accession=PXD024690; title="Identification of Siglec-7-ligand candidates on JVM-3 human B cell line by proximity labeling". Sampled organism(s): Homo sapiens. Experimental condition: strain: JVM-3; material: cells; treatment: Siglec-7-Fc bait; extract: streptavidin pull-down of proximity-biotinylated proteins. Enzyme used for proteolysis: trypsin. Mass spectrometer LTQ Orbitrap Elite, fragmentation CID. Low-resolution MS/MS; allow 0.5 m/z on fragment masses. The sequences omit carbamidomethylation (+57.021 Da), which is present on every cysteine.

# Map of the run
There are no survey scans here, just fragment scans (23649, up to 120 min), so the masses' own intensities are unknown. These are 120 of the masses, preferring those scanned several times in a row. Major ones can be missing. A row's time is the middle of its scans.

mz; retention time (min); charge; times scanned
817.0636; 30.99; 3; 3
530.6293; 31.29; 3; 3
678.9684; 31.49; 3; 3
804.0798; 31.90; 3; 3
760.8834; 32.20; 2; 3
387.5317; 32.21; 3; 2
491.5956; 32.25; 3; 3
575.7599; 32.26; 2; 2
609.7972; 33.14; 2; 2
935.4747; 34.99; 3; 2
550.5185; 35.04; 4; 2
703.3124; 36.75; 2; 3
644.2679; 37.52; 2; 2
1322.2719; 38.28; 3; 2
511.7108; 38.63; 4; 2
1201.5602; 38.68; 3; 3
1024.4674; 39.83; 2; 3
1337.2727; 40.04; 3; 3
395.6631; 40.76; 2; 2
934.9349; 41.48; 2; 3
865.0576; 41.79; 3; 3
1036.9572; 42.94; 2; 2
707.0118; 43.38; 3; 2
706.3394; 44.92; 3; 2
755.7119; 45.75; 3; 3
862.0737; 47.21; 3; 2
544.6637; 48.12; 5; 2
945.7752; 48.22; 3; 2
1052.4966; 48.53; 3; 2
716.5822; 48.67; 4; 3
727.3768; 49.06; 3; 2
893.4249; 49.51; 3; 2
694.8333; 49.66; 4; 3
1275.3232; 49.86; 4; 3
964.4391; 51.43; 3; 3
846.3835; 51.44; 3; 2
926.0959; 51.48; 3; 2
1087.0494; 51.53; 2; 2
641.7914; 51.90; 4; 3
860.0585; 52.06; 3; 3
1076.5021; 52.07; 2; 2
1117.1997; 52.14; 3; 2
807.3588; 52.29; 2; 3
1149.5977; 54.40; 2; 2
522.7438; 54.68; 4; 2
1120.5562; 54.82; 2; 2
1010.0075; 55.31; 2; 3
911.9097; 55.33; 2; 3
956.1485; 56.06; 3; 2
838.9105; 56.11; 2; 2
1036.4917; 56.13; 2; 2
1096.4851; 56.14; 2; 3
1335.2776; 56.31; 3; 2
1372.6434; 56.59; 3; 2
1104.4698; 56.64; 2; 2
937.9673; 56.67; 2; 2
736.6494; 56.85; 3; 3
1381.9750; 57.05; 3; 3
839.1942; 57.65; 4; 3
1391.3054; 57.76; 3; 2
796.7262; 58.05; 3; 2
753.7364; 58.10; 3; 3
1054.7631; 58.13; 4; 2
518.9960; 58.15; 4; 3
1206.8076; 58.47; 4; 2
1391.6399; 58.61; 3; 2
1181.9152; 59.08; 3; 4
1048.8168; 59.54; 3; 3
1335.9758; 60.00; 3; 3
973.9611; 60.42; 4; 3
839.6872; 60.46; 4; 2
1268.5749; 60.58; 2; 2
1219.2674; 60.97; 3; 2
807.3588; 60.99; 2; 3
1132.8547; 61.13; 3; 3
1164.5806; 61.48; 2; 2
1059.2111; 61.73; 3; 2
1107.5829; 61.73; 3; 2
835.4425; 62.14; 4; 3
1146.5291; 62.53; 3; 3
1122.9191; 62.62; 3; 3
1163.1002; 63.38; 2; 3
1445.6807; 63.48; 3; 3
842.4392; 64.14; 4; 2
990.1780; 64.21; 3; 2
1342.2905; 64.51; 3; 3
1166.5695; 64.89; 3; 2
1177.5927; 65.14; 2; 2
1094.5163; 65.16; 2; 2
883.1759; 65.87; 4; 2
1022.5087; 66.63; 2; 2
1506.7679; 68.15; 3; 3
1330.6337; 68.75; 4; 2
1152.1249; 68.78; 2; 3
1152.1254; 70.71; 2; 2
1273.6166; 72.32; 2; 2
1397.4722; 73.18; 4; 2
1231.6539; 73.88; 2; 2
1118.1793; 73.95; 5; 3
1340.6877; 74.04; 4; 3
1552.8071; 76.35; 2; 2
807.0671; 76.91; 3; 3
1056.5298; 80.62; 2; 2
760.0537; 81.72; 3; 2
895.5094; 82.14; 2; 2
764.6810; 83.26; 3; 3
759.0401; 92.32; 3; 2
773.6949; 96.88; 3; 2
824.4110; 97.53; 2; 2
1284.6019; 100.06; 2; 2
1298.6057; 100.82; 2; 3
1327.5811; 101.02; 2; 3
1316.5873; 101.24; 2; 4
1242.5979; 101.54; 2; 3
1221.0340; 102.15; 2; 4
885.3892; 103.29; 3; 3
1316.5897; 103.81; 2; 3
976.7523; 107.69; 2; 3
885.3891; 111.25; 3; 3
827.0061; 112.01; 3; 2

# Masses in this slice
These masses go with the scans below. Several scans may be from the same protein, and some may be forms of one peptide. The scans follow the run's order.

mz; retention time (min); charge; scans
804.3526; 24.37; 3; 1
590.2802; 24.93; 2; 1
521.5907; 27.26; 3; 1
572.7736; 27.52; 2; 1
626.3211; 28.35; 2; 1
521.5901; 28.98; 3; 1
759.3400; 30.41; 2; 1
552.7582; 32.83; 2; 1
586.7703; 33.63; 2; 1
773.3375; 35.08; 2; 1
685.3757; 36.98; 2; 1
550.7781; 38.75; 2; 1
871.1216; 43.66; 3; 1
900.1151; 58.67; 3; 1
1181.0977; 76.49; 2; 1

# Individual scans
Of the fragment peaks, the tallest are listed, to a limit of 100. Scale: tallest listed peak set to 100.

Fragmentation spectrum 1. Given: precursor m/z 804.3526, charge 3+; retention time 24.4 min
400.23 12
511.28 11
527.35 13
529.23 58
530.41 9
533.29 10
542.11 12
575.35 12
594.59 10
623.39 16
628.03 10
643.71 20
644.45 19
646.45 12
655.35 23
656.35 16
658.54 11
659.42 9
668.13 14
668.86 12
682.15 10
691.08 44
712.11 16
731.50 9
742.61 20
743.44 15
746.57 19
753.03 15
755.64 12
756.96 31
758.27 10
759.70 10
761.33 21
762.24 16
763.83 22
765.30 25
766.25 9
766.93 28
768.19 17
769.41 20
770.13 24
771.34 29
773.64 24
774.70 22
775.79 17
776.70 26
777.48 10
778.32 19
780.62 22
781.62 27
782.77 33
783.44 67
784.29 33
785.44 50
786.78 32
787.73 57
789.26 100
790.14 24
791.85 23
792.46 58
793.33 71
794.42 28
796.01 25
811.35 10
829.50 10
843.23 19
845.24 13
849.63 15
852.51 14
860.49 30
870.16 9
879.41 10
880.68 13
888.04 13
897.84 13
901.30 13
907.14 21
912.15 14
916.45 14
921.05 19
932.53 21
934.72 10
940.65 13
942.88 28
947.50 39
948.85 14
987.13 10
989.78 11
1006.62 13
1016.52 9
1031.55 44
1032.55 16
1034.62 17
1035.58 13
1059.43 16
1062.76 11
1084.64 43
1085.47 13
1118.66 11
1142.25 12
Peptide: RQNQQSSSDSGSS(+27.99)SSSEDERPK
Confidence: uncertain, 55%
Other contenders: RQNQQSSSDSGS(+27.99)SSSSEDERPK - outside chance, 10%; RQNQQSSSDSGSSS(+27.99)SSEDERPK - outside chance, 10%
Same sequence; the site is what is uncertain.
Fragment assignments (best match): 400.23 (y3) | 527.35 (b4) | 529.23 (y4) | 530.41 (y4 iso1) | 644.45 (y5) | 655.35 (b5) | 691.08 (y13²⁺) | 791.85 (y15²⁺) | 829.50 (b7) | 860.49 (y7) | 916.45 (b8) | 947.50 (y8) | 1006.62 (b19²⁺) | 1031.55 (b9) | 1032.55 (b9 iso1) | 1034.62 (y9) | 1035.58 (y9 iso1) | 1084.64 (b20²⁺) | 1118.66 (b10)

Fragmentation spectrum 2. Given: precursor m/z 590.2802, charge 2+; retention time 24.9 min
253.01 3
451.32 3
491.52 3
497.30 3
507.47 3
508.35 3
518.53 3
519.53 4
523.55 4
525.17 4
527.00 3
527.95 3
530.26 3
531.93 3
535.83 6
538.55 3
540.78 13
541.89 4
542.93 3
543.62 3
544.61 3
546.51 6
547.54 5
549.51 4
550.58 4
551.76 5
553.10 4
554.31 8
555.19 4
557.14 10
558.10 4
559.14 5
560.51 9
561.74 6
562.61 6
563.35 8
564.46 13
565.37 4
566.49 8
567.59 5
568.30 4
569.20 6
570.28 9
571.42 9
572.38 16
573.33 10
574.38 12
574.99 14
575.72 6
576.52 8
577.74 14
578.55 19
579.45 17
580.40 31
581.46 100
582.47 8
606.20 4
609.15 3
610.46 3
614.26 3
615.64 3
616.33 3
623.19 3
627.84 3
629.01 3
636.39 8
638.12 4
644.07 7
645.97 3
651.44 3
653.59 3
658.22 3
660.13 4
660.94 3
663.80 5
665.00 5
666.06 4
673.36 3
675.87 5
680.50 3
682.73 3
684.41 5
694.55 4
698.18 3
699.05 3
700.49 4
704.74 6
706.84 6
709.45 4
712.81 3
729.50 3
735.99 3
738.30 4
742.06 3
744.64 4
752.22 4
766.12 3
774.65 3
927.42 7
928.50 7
Peptide: none found

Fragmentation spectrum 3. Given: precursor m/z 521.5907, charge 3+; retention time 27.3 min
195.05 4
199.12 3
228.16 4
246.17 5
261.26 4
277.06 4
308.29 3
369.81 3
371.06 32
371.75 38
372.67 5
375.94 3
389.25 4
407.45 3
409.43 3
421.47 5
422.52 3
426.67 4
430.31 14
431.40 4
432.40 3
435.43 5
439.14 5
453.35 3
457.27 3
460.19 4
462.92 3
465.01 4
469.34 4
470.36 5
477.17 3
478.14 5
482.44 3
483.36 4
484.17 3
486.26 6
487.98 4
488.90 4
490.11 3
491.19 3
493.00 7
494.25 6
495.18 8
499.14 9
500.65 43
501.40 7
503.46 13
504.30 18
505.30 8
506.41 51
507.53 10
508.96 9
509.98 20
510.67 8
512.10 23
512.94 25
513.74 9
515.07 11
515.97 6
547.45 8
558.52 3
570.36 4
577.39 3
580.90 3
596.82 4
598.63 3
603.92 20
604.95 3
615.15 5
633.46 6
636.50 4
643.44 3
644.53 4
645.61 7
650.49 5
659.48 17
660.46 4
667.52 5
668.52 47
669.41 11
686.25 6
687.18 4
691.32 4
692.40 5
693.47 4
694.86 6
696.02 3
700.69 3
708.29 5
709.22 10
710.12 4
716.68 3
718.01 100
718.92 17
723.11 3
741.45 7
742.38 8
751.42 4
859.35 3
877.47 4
Peptide: KVELSES(+27.99)EEDKGGK
Confidence: probable, 85%
Fragment assignments: 228.16 (b2) | 371.06 (y4-H2O) | 389.25 (y4) | 430.31 (y8-H2O²⁺) | 470.36 (b4) | 504.30 (y5) | 505.30 (y5 iso1) | 603.92 (y11²⁺) | 659.48 (y12-H2O²⁺) | 668.52 (y12²⁺) | 718.01 (y13²⁺) | 877.47 (y8)

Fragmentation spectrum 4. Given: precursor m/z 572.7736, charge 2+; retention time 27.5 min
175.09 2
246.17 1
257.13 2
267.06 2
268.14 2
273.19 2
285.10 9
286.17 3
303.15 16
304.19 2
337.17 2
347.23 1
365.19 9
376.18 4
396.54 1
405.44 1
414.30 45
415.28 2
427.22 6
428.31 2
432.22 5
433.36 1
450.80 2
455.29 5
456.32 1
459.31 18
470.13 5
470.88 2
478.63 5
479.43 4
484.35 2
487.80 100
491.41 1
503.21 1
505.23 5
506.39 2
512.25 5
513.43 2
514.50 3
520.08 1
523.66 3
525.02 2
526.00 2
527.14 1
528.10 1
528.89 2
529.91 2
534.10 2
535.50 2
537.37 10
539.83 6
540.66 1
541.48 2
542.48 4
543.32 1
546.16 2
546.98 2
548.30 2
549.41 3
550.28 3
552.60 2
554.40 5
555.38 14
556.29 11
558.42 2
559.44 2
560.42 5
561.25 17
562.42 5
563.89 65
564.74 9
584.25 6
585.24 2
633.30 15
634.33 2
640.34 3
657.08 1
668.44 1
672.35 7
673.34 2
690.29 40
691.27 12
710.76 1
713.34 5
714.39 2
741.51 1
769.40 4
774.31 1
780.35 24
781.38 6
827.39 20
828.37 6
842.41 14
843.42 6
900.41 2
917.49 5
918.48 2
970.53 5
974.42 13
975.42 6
Peptide: AVFHEEEQR
Confidence: secure, 99%
Fragment assignments: 285.10 (y2-H2O) | 303.15 (y2) | 414.30 (y6²⁺) | 427.22 (a4) | 432.22 (y3) | 433.36 (y3 iso1) | 455.29 (b4) | 456.32 (b4 iso1) | 487.80 (y7²⁺) | 537.37 (y8²⁺) | 561.25 (y4) | 562.42 (y4 iso1) | 563.89 (precursor-H2O²⁺) | 584.25 (b5) | 585.24 (b5 iso1) | 672.35 (y5-H2O) | 673.34 (y5-H2O iso1) | 690.29 (y5) | 691.27 (y5 iso1) | 713.34 (b6) | 714.39 (b6 iso1) | 827.39 (y6) | 828.37 (y6 iso1) | 842.41 (b7) | 843.42 (b7 iso1) | 970.53 (b8) | 974.42 (y7) | 975.42 (y7 iso1)

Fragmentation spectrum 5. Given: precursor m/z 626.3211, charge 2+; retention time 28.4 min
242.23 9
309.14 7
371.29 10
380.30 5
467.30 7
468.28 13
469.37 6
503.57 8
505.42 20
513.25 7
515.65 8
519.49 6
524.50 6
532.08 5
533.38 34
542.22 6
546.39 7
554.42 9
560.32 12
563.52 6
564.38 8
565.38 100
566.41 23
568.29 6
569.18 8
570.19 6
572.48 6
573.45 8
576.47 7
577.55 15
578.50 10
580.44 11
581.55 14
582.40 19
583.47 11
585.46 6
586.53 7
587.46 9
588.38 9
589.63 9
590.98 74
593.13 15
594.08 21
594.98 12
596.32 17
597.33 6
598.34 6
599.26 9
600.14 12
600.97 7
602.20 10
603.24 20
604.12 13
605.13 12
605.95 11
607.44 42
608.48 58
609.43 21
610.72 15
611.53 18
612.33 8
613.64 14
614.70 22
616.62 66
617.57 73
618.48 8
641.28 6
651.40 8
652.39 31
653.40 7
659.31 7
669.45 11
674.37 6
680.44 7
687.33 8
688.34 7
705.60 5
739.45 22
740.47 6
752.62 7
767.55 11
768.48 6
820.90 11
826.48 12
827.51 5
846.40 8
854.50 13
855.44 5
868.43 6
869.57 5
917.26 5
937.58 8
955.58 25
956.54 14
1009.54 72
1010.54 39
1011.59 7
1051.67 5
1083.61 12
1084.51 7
Peptide: APQTS(+27.99)SSPPPVR
Confidence: favoured, 75%
Other contenders: APQTSS(+27.99)SPPPVR - outside chance, 10%
Same sequence; the site is what is uncertain.
Fragment assignments (best match): 371.29 (y3) | 380.30 (b4-H2O) | 468.28 (y4) | 513.25 (b5) | 565.38 (y5) | 566.41 (y5 iso1) | 590.98 (y11²⁺) | 600.14 (b6) | 617.57 (precursor-H2O²⁺) | 652.39 (y6) | 653.40 (y6 iso1) | 669.45 (b7-H2O) | 687.33 (b7) | 739.45 (y7) | 740.47 (y7 iso1) | 854.50 (y8) | 855.44 (y8 iso1) | 955.58 (y9) | 956.54 (y9 iso1) | 1083.61 (y10) | 1084.51 (y10 iso1)

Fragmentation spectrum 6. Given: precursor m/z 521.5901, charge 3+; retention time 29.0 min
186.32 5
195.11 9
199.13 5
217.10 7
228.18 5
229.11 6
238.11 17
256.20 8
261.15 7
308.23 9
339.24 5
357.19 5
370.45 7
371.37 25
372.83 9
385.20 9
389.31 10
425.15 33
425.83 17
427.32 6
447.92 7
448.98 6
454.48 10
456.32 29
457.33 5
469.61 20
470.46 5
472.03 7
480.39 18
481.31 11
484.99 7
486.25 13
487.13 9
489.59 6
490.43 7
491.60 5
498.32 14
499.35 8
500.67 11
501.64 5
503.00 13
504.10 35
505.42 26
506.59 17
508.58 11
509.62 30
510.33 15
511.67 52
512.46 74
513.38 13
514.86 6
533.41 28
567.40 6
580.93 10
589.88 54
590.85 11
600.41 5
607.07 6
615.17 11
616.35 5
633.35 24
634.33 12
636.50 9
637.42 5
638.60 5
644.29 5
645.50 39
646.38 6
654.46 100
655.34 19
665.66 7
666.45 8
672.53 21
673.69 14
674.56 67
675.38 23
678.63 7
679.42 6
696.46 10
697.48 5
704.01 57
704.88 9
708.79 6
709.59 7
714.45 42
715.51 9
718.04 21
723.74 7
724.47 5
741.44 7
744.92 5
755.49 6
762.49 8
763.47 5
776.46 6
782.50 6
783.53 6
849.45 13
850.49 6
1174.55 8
Peptide: (+27.99)-KVELSESEEDKGGK
Confidence: favoured, 80%
Other contenders: K(+27.99)VELSESEEDKGGK - outside chance, 5%
Same sequence; the site is what is uncertain.
Fragment assignments (best match): 195.11 (y4²⁺) | 228.18 (a2) | 238.11 (b2-H2O) | 256.20 (b2) | 261.15 (y3) | 357.19 (a3) | 372.83 (y7-H2O²⁺) | 385.20 (b3) | 389.31 (y4) | 425.15 (y8²⁺) | 480.39 (b4-H2O) | 486.25 (y5-H2O) | 498.32 (b4) | 504.10 (y5) | 533.41 (y10²⁺) | 567.40 (b5-H2O) | 580.93 (y11-H2O²⁺) | 589.88 (y11²⁺) | 633.35 (y6) | 634.33 (y6 iso1) | 645.50 (y12-H2O²⁺) | 654.46 (y12²⁺) | 696.46 (b6-H2O) | 697.48 (b6-H2O iso1) | 704.01 (y13²⁺) | 714.45 (b6) | 715.51 (b6 iso1) | 762.49 (y7) | 849.45 (y8) | 850.49 (y8 iso1) | 1174.55 (b10)

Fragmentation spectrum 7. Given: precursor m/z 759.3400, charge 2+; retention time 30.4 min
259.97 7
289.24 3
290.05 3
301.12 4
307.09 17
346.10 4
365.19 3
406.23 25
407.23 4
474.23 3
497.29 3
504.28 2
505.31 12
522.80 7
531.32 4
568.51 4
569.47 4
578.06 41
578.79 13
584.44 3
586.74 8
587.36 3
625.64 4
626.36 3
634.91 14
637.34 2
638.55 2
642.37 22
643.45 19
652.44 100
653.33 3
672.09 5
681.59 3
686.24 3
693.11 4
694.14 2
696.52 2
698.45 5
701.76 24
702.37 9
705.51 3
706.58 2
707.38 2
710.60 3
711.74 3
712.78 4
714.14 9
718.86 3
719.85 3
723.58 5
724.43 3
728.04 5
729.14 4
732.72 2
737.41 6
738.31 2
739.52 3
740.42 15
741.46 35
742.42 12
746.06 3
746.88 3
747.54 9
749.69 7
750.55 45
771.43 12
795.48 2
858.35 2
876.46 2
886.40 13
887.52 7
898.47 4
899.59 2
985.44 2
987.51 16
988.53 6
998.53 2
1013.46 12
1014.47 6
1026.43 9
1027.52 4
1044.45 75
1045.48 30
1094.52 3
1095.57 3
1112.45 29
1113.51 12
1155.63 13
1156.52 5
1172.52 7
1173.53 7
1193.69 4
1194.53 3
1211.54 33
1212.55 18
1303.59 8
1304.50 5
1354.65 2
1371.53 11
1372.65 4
Peptide: DVMQGTDEHVVCK
Confidence: secure, 99%
Fragment assignments: 289.24 (y2-H2O) | 307.09 (y2) | 346.10 (b3) | 406.23 (y3) | 407.23 (y3 iso1) | 474.23 (b4) | 505.31 (y4) | 522.80 (y9²⁺) | 531.32 (b5) | 578.06 (y10-H2O²⁺) | 642.37 (y5) | 652.44 (y11²⁺) | 701.76 (y12²⁺) | 750.55 (precursor-H2O²⁺) | 771.43 (y6) | 858.35 (b8-H2O) | 876.46 (b8) | 886.40 (y7) | 887.52 (y7 iso1) | 985.44 (a9) | 987.51 (y8) | 988.53 (y8 iso1) | 1013.46 (b9) | 1014.47 (b9 iso1) | 1026.43 (y9-H2O) | 1044.45 (y9) | 1045.48 (y9 iso1) | 1094.52 (b10-H2O) | 1112.45 (b10) | 1113.51 (b10 iso1) | 1172.52 (y10) | 1211.54 (b11) | 1212.55 (b11 iso1) | 1303.59 (y11) | 1304.50 (y11 iso1) | 1354.65 (b12-NH3) | 1371.53 (b12) | 1372.65 (b12 iso1)

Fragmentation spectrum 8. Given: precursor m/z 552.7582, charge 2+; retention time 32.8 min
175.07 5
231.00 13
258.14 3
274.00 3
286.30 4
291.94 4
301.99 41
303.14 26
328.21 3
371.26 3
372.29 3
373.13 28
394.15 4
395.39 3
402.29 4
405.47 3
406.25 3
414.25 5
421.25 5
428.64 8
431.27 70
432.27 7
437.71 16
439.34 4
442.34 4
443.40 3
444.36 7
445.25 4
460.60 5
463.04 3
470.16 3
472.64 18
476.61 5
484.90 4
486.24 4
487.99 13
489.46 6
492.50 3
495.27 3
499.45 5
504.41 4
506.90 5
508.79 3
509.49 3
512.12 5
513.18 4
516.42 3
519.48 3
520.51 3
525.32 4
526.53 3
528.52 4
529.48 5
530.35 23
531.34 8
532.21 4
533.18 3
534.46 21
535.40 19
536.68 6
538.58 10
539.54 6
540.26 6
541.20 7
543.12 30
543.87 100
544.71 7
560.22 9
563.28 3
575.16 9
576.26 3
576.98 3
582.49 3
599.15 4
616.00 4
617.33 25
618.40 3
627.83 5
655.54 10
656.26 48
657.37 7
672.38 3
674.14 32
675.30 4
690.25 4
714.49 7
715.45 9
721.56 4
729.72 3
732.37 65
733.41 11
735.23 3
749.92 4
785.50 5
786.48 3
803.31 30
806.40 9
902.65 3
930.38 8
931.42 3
Peptide: (+27.99)-MAAADSVQQR
Confidence: probable, 90%
Fragment assignments: 175.07 (y1) | 231.00 (b2) | 301.99 (b3) | 303.14 (y2) | 373.13 (b4) | 428.64 (y8-H2O²⁺) | 431.27 (y3) | 432.27 (y3 iso1) | 437.71 (y8²⁺) | 470.16 (b5-H2O) | 487.99 (b5) | 530.35 (y4) | 531.34 (y4 iso1) | 543.87 (precursor-H2O²⁺) | 575.16 (b6) | 576.26 (b6 iso1) | 617.33 (y5) | 618.40 (y5 iso1) | 656.26 (b7-H2O) | 657.37 (b7-H2O iso1) | 674.14 (b7) | 675.30 (b7 iso1) | 732.37 (y6) | 733.41 (y6 iso1) | 803.31 (y7) | 930.38 (b9) | 931.42 (b9 iso1)

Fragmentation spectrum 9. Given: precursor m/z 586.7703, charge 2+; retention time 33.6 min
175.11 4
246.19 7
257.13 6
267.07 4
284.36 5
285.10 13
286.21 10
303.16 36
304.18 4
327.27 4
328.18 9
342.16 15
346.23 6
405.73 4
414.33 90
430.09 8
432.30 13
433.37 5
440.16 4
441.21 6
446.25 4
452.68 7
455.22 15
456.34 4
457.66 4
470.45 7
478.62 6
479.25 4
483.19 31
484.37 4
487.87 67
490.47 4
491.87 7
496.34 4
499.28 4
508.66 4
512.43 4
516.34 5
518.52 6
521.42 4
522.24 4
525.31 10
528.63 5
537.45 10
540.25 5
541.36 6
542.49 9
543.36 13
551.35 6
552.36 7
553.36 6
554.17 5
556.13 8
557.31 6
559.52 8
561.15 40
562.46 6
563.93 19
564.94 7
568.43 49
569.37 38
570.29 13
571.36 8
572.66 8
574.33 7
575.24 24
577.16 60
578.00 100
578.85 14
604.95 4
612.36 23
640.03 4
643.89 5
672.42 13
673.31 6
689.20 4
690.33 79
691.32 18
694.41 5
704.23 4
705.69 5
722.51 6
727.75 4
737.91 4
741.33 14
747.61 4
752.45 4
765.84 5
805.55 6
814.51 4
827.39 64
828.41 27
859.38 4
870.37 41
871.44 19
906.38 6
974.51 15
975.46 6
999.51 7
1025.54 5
Against scan 4, the neutral mass is about 27.99 Da heavier. Recurring here: scan 4's y3, y4, y5, y6, y6²⁺, y7, y7²⁺ and y8²⁺. Shifted by that mass: scan 4's b4 to 483.19, b5 to 612.36, b6 to 741.33, b7 to 870.37.
Peptide: (+27.99)-AVFHEEEQR
Confidence: probable, 85%
Fragment assignments: 175.11 (y1) | 285.10 (y2-H2O) | 303.16 (y2) | 328.18 (b3-H2O) | 346.23 (b3) | 414.33 (y6²⁺) | 432.30 (y3) | 433.37 (y3 iso1) | 455.22 (a4) | 483.19 (b4) | 484.37 (b4 iso1) | 487.87 (y7²⁺) | 537.45 (y8²⁺) | 543.36 (y4-H2O) | 561.15 (y4) | 578.00 (precursor-H2O²⁺) | 612.36 (b5) | 690.33 (y5) | 691.32 (y5 iso1) | 741.33 (b6) | 827.39 (y6) | 828.41 (y6 iso1) | 870.37 (b7) | 871.44 (b7 iso1) | 974.51 (y7) | 975.46 (y7 iso1)

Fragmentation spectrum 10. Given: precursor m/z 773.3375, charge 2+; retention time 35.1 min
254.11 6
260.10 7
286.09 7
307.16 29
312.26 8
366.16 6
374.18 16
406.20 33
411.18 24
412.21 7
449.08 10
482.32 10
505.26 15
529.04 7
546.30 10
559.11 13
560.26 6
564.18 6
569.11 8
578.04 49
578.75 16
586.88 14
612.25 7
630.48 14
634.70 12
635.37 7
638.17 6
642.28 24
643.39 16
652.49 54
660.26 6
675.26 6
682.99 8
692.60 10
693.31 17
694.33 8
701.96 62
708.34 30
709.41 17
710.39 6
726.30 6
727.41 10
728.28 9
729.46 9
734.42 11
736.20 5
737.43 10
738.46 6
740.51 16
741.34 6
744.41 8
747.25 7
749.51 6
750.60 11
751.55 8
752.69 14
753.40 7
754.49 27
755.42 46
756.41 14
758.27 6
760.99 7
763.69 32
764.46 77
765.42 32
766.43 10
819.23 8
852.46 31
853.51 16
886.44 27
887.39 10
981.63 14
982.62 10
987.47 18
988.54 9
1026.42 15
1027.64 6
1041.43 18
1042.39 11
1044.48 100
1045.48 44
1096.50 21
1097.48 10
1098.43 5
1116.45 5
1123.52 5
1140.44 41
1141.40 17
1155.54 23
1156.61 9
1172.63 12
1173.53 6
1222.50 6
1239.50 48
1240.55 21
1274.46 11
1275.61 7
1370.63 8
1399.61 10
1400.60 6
Compared with scan 7, this peptide measures about 27.99 Da heavier. The peaks in common include that scan's y3, y4, y7, y8, y9, y10, y11²⁺ and y12²⁺. Shifted by that mass: scan 7's b3 to 374.18, b5 to 559.11, b9 to 1041.43, b10 to 1140.44, b11 to 1239.50.
Peptide: (+27.99)-DVMQGTDEHVVCK
Confidence: probable, 90%
Fragment assignments: 307.16 (y2) | 374.18 (b3) | 406.20 (y3) | 505.26 (y4) | 559.11 (b5) | 560.26 (b5 iso1) | 586.88 (y10²⁺) | 642.28 (y5 or b6-H2O) | 652.49 (y11²⁺) | 660.26 (b6) | 701.96 (y12²⁺) | 753.40 (y6-H2O) | 758.27 (b7-NH3) | 764.46 (precursor-H2O²⁺) | 886.44 (y7) | 887.39 (y7 iso1) | 987.47 (y8) | 988.54 (y8 iso1) | 1041.43 (b9) | 1042.39 (b9 iso1) | 1044.48 (y9) | 1045.48 (y9 iso1) | 1123.52 (b10-NH3) | 1140.44 (b10) | 1141.40 (b10 iso1) | 1155.54 (y10-NH3) | 1156.61 (y10-NH3 iso1) | 1172.63 (y10) | 1173.53 (y10 iso1) | 1222.50 (b11-NH3) | 1239.50 (b11) | 1240.55 (b11 iso1) | 1399.61 (b12) | 1400.60 (b12 iso1)

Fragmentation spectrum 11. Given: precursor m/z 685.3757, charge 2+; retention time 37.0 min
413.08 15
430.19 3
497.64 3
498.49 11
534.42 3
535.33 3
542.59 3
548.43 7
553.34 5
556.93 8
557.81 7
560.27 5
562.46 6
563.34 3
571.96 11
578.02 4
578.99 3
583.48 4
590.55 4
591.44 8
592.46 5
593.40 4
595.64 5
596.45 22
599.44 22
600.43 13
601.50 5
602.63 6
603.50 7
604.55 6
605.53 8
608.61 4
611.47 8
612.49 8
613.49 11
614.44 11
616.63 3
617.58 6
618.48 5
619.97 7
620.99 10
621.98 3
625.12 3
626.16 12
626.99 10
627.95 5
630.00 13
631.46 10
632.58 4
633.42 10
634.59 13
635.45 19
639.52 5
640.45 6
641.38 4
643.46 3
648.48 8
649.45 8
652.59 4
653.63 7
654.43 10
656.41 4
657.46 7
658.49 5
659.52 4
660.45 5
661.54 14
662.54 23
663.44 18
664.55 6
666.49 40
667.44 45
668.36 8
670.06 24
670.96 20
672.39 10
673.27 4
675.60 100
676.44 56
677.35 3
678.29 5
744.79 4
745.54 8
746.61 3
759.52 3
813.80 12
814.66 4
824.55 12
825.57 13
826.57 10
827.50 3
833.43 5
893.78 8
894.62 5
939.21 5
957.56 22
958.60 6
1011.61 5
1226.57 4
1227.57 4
Peptide: unknown

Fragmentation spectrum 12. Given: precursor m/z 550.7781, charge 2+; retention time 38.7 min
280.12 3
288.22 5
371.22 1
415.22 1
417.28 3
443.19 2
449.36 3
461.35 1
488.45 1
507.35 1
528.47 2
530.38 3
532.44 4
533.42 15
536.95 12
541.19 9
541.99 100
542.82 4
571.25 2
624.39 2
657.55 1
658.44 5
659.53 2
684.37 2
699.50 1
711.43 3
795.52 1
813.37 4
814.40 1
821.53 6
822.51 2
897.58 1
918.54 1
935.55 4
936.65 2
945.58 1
Peptide: (+27.99)-HNYQLELR
Confidence: probable, 85%
Fragment assignments: 280.12 (b2) | 288.22 (y2) | 417.28 (y3) | 443.19 (b3) | 530.38 (y4) | 541.99 (precursor-H2O²⁺) | 571.25 (b4) | 658.44 (y5) | 659.53 (y5 iso1) | 684.37 (b5) | 813.37 (b6) | 814.40 (b6 iso1) | 821.53 (y6) | 822.51 (y6 iso1) | 935.55 (y7) | 936.65 (y7 iso1)

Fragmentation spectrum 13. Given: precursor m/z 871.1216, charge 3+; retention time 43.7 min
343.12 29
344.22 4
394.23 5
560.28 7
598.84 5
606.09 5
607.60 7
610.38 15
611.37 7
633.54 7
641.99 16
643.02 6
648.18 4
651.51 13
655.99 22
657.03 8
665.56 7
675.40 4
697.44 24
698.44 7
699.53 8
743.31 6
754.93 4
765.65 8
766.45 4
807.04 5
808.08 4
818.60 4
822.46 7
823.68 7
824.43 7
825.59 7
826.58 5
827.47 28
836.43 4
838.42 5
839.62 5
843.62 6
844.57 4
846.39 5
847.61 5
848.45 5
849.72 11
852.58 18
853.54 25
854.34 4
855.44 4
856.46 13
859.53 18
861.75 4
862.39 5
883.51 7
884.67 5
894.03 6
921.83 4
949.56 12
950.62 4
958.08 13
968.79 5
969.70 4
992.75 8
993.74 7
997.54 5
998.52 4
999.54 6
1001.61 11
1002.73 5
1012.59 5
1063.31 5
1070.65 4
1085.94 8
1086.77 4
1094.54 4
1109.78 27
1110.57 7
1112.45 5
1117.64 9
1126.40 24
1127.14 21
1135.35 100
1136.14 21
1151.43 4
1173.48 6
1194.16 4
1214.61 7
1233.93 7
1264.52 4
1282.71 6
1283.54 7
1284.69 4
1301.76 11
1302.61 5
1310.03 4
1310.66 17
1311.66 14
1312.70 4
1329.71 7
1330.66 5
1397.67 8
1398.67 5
Peptide: KPPAPPSPVQSQSPST(+27.99)NWSPAVPVK
Confidence: favoured, 65%
Other contenders: KPPAPPSPVQSQS(+27.99)PSTNWSPAVPVK - outside chance, 10%; KPPAPPSPVQSQSPS(+27.99)TNWSPAVPVK - outside chance, 10%
Same sequence; the site is what is uncertain.
Fragment assignments (best match): 343.12 (y3) | 394.23 (b4) | 610.38 (y6) | 611.37 (y6 iso1) | 651.51 (b13²⁺) | 655.99 (y12²⁺) | 675.40 (b7) | 697.44 (y7) | 698.44 (y7 iso1) | 699.53 (y13²⁺) | 807.04 (y15²⁺) | 853.54 (b9-H2O) | 854.34 (b9-H2O iso1) | 883.51 (y8) | 958.08 (b18²⁺) | 992.75 (b19-H2O²⁺) | 997.54 (y9) | 999.54 (b10) | 1001.61 (b19²⁺) | 1012.59 (y19²⁺) | 1109.78 (y21²⁺) | 1126.40 (y10 or b22-H2O²⁺) | 1135.35 (b22²⁺) | 1214.61 (b12) | 1301.76 (b13) | 1302.61 (b13 iso1) | 1310.66 (y12) | 1311.66 (y12 iso1) | 1397.67 (y13)

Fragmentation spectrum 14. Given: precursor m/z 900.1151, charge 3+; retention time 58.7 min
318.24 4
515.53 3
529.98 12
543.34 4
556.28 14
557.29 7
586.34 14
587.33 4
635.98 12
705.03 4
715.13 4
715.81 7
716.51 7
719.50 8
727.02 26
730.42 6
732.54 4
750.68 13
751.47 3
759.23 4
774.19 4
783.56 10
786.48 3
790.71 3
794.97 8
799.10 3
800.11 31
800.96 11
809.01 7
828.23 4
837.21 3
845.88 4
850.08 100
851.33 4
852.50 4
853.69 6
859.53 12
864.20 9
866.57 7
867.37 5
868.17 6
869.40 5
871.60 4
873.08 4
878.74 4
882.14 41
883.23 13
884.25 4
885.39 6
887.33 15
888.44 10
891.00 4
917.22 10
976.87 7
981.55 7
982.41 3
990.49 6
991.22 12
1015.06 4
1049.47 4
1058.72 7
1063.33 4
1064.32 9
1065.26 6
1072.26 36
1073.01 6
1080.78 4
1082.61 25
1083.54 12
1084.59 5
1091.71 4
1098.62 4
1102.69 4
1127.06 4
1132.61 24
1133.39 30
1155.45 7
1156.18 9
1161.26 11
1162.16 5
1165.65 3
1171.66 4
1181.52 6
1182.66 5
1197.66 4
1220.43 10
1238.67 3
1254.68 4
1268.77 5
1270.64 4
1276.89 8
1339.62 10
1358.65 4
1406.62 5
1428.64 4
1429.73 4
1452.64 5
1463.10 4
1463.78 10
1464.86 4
Peptide: (+27.99)-TEALNHHNLLVCSVTDFYPAQIK
Confidence: uncertain, 60%
Other contenders: T(+27.99)EALNHHNLLVCSVTDFYPAQIK - outside chance, 20%
Same sequence; the site is what is uncertain.
Fragment assignments (best match): 529.98 (b9²⁺) | 556.28 (y5) | 586.34 (b10²⁺) | 635.98 (b11²⁺) | 719.50 (y6) | 800.11 (b14-H2O²⁺) | 809.01 (b14²⁺) | 859.53 (b15²⁺) | 866.57 (y7) | 917.22 (b16²⁺) | 981.55 (y8) | 982.41 (y8 iso1) | 990.49 (b17²⁺) | 1072.26 (b18²⁺) | 1082.61 (y9) | 1083.54 (y9 iso1) | 1156.18 (b20²⁺) | 1171.66 (b10) | 1181.52 (y10) | 1182.66 (y10 iso1) | 1220.43 (b21²⁺ or y21²⁺) | 1268.77 (y11) | 1270.64 (b11) | 1428.64 (y12) | 1429.73 (y12 iso1)

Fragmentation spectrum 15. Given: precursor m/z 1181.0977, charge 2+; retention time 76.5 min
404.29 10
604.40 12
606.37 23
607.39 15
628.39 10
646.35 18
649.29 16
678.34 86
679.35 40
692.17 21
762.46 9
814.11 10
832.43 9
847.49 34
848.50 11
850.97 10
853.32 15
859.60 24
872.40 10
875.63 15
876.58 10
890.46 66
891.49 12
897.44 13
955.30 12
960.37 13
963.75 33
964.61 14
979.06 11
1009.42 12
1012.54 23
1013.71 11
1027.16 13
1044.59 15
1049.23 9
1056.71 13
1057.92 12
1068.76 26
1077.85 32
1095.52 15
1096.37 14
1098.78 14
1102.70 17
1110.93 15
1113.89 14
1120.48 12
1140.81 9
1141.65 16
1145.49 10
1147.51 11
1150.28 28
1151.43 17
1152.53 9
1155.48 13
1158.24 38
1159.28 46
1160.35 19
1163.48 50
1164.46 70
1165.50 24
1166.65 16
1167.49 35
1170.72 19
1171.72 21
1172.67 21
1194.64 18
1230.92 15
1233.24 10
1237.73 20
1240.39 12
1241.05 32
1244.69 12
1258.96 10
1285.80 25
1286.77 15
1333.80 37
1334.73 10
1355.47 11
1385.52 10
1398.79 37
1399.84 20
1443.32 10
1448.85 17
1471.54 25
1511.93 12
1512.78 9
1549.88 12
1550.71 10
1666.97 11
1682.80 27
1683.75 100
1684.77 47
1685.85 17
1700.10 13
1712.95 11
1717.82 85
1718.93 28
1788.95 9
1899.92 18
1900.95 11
Peptide: (+27.99)-FAVSQMSALLDSAHLLASSTQR
Confidence: uncertain, 40%
Fragment assignments: 404.29 (y3) | 649.29 (y6) | 762.46 (y7 or b7-NH3) | 832.43 (b8-H2O) | 875.63 (y8) | 876.58 (y8 iso1) | 963.75 (b9) | 964.61 (b9 iso1) | 1012.54 (y9) | 1013.71 (y9 iso1) | 1170.72 (y11) | 1285.80 (y12) | 1286.77 (y12 iso1) | 1398.79 (y13) | 1399.84 (y13 iso1) | 1511.93 (y14) | 1512.78 (y14 iso1) | 1712.95 (b16)

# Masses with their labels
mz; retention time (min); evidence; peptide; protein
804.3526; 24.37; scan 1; RQNQQSSSDSGSS(+27.99)SSSEDERPK (uncertain); SRRM1, if the peptide is right
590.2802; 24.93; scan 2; unknown; -
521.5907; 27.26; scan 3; KVELSES(+27.99)EEDKGGK; SRRM1
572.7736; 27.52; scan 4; AVFHEEEQR; AP3D1
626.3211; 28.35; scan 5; APQTS(+27.99)SSPPPVR (site uncertain); SRRM1
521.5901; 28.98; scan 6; (+27.99)-KVELSESEEDKGGK (site uncertain); SRRM1
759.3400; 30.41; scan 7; DVMQGTDEHVVCK; IGHM
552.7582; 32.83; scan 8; (+27.99)-MAAADSVQQR; SRRM1
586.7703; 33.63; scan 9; (+27.99)-AVFHEEEQR; AP3D1
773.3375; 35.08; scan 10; (+27.99)-DVMQGTDEHVVCK; IGHM
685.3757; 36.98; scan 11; unknown; -
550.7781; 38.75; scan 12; (+27.99)-HNYQLELR; HLA-DQB1
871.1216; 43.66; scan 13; KPPAPPSPVQSQSPST(+27.99)NWSPAVPVK (site uncertain); SRRM1
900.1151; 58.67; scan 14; (+27.99)-TEALNHHNLLVCSVTDFYPAQIK (uncertain); HLA-DQB1 (or a close relative), if the peptide is right
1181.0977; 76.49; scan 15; (+27.99)-FAVSQMSALLDSAHLLASSTQR (only a guess); AP3D1, if the peptide is right

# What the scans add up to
- Scans 3, 5, 6, 8 and 13: 4 peptides of Serine/arginine repetitive matrix protein 1 (SRRM1, Q8IYB3). These scans cover residues 459-482, 690-701 and 763-787 of its 904 residues. Scan 1 may belong here too.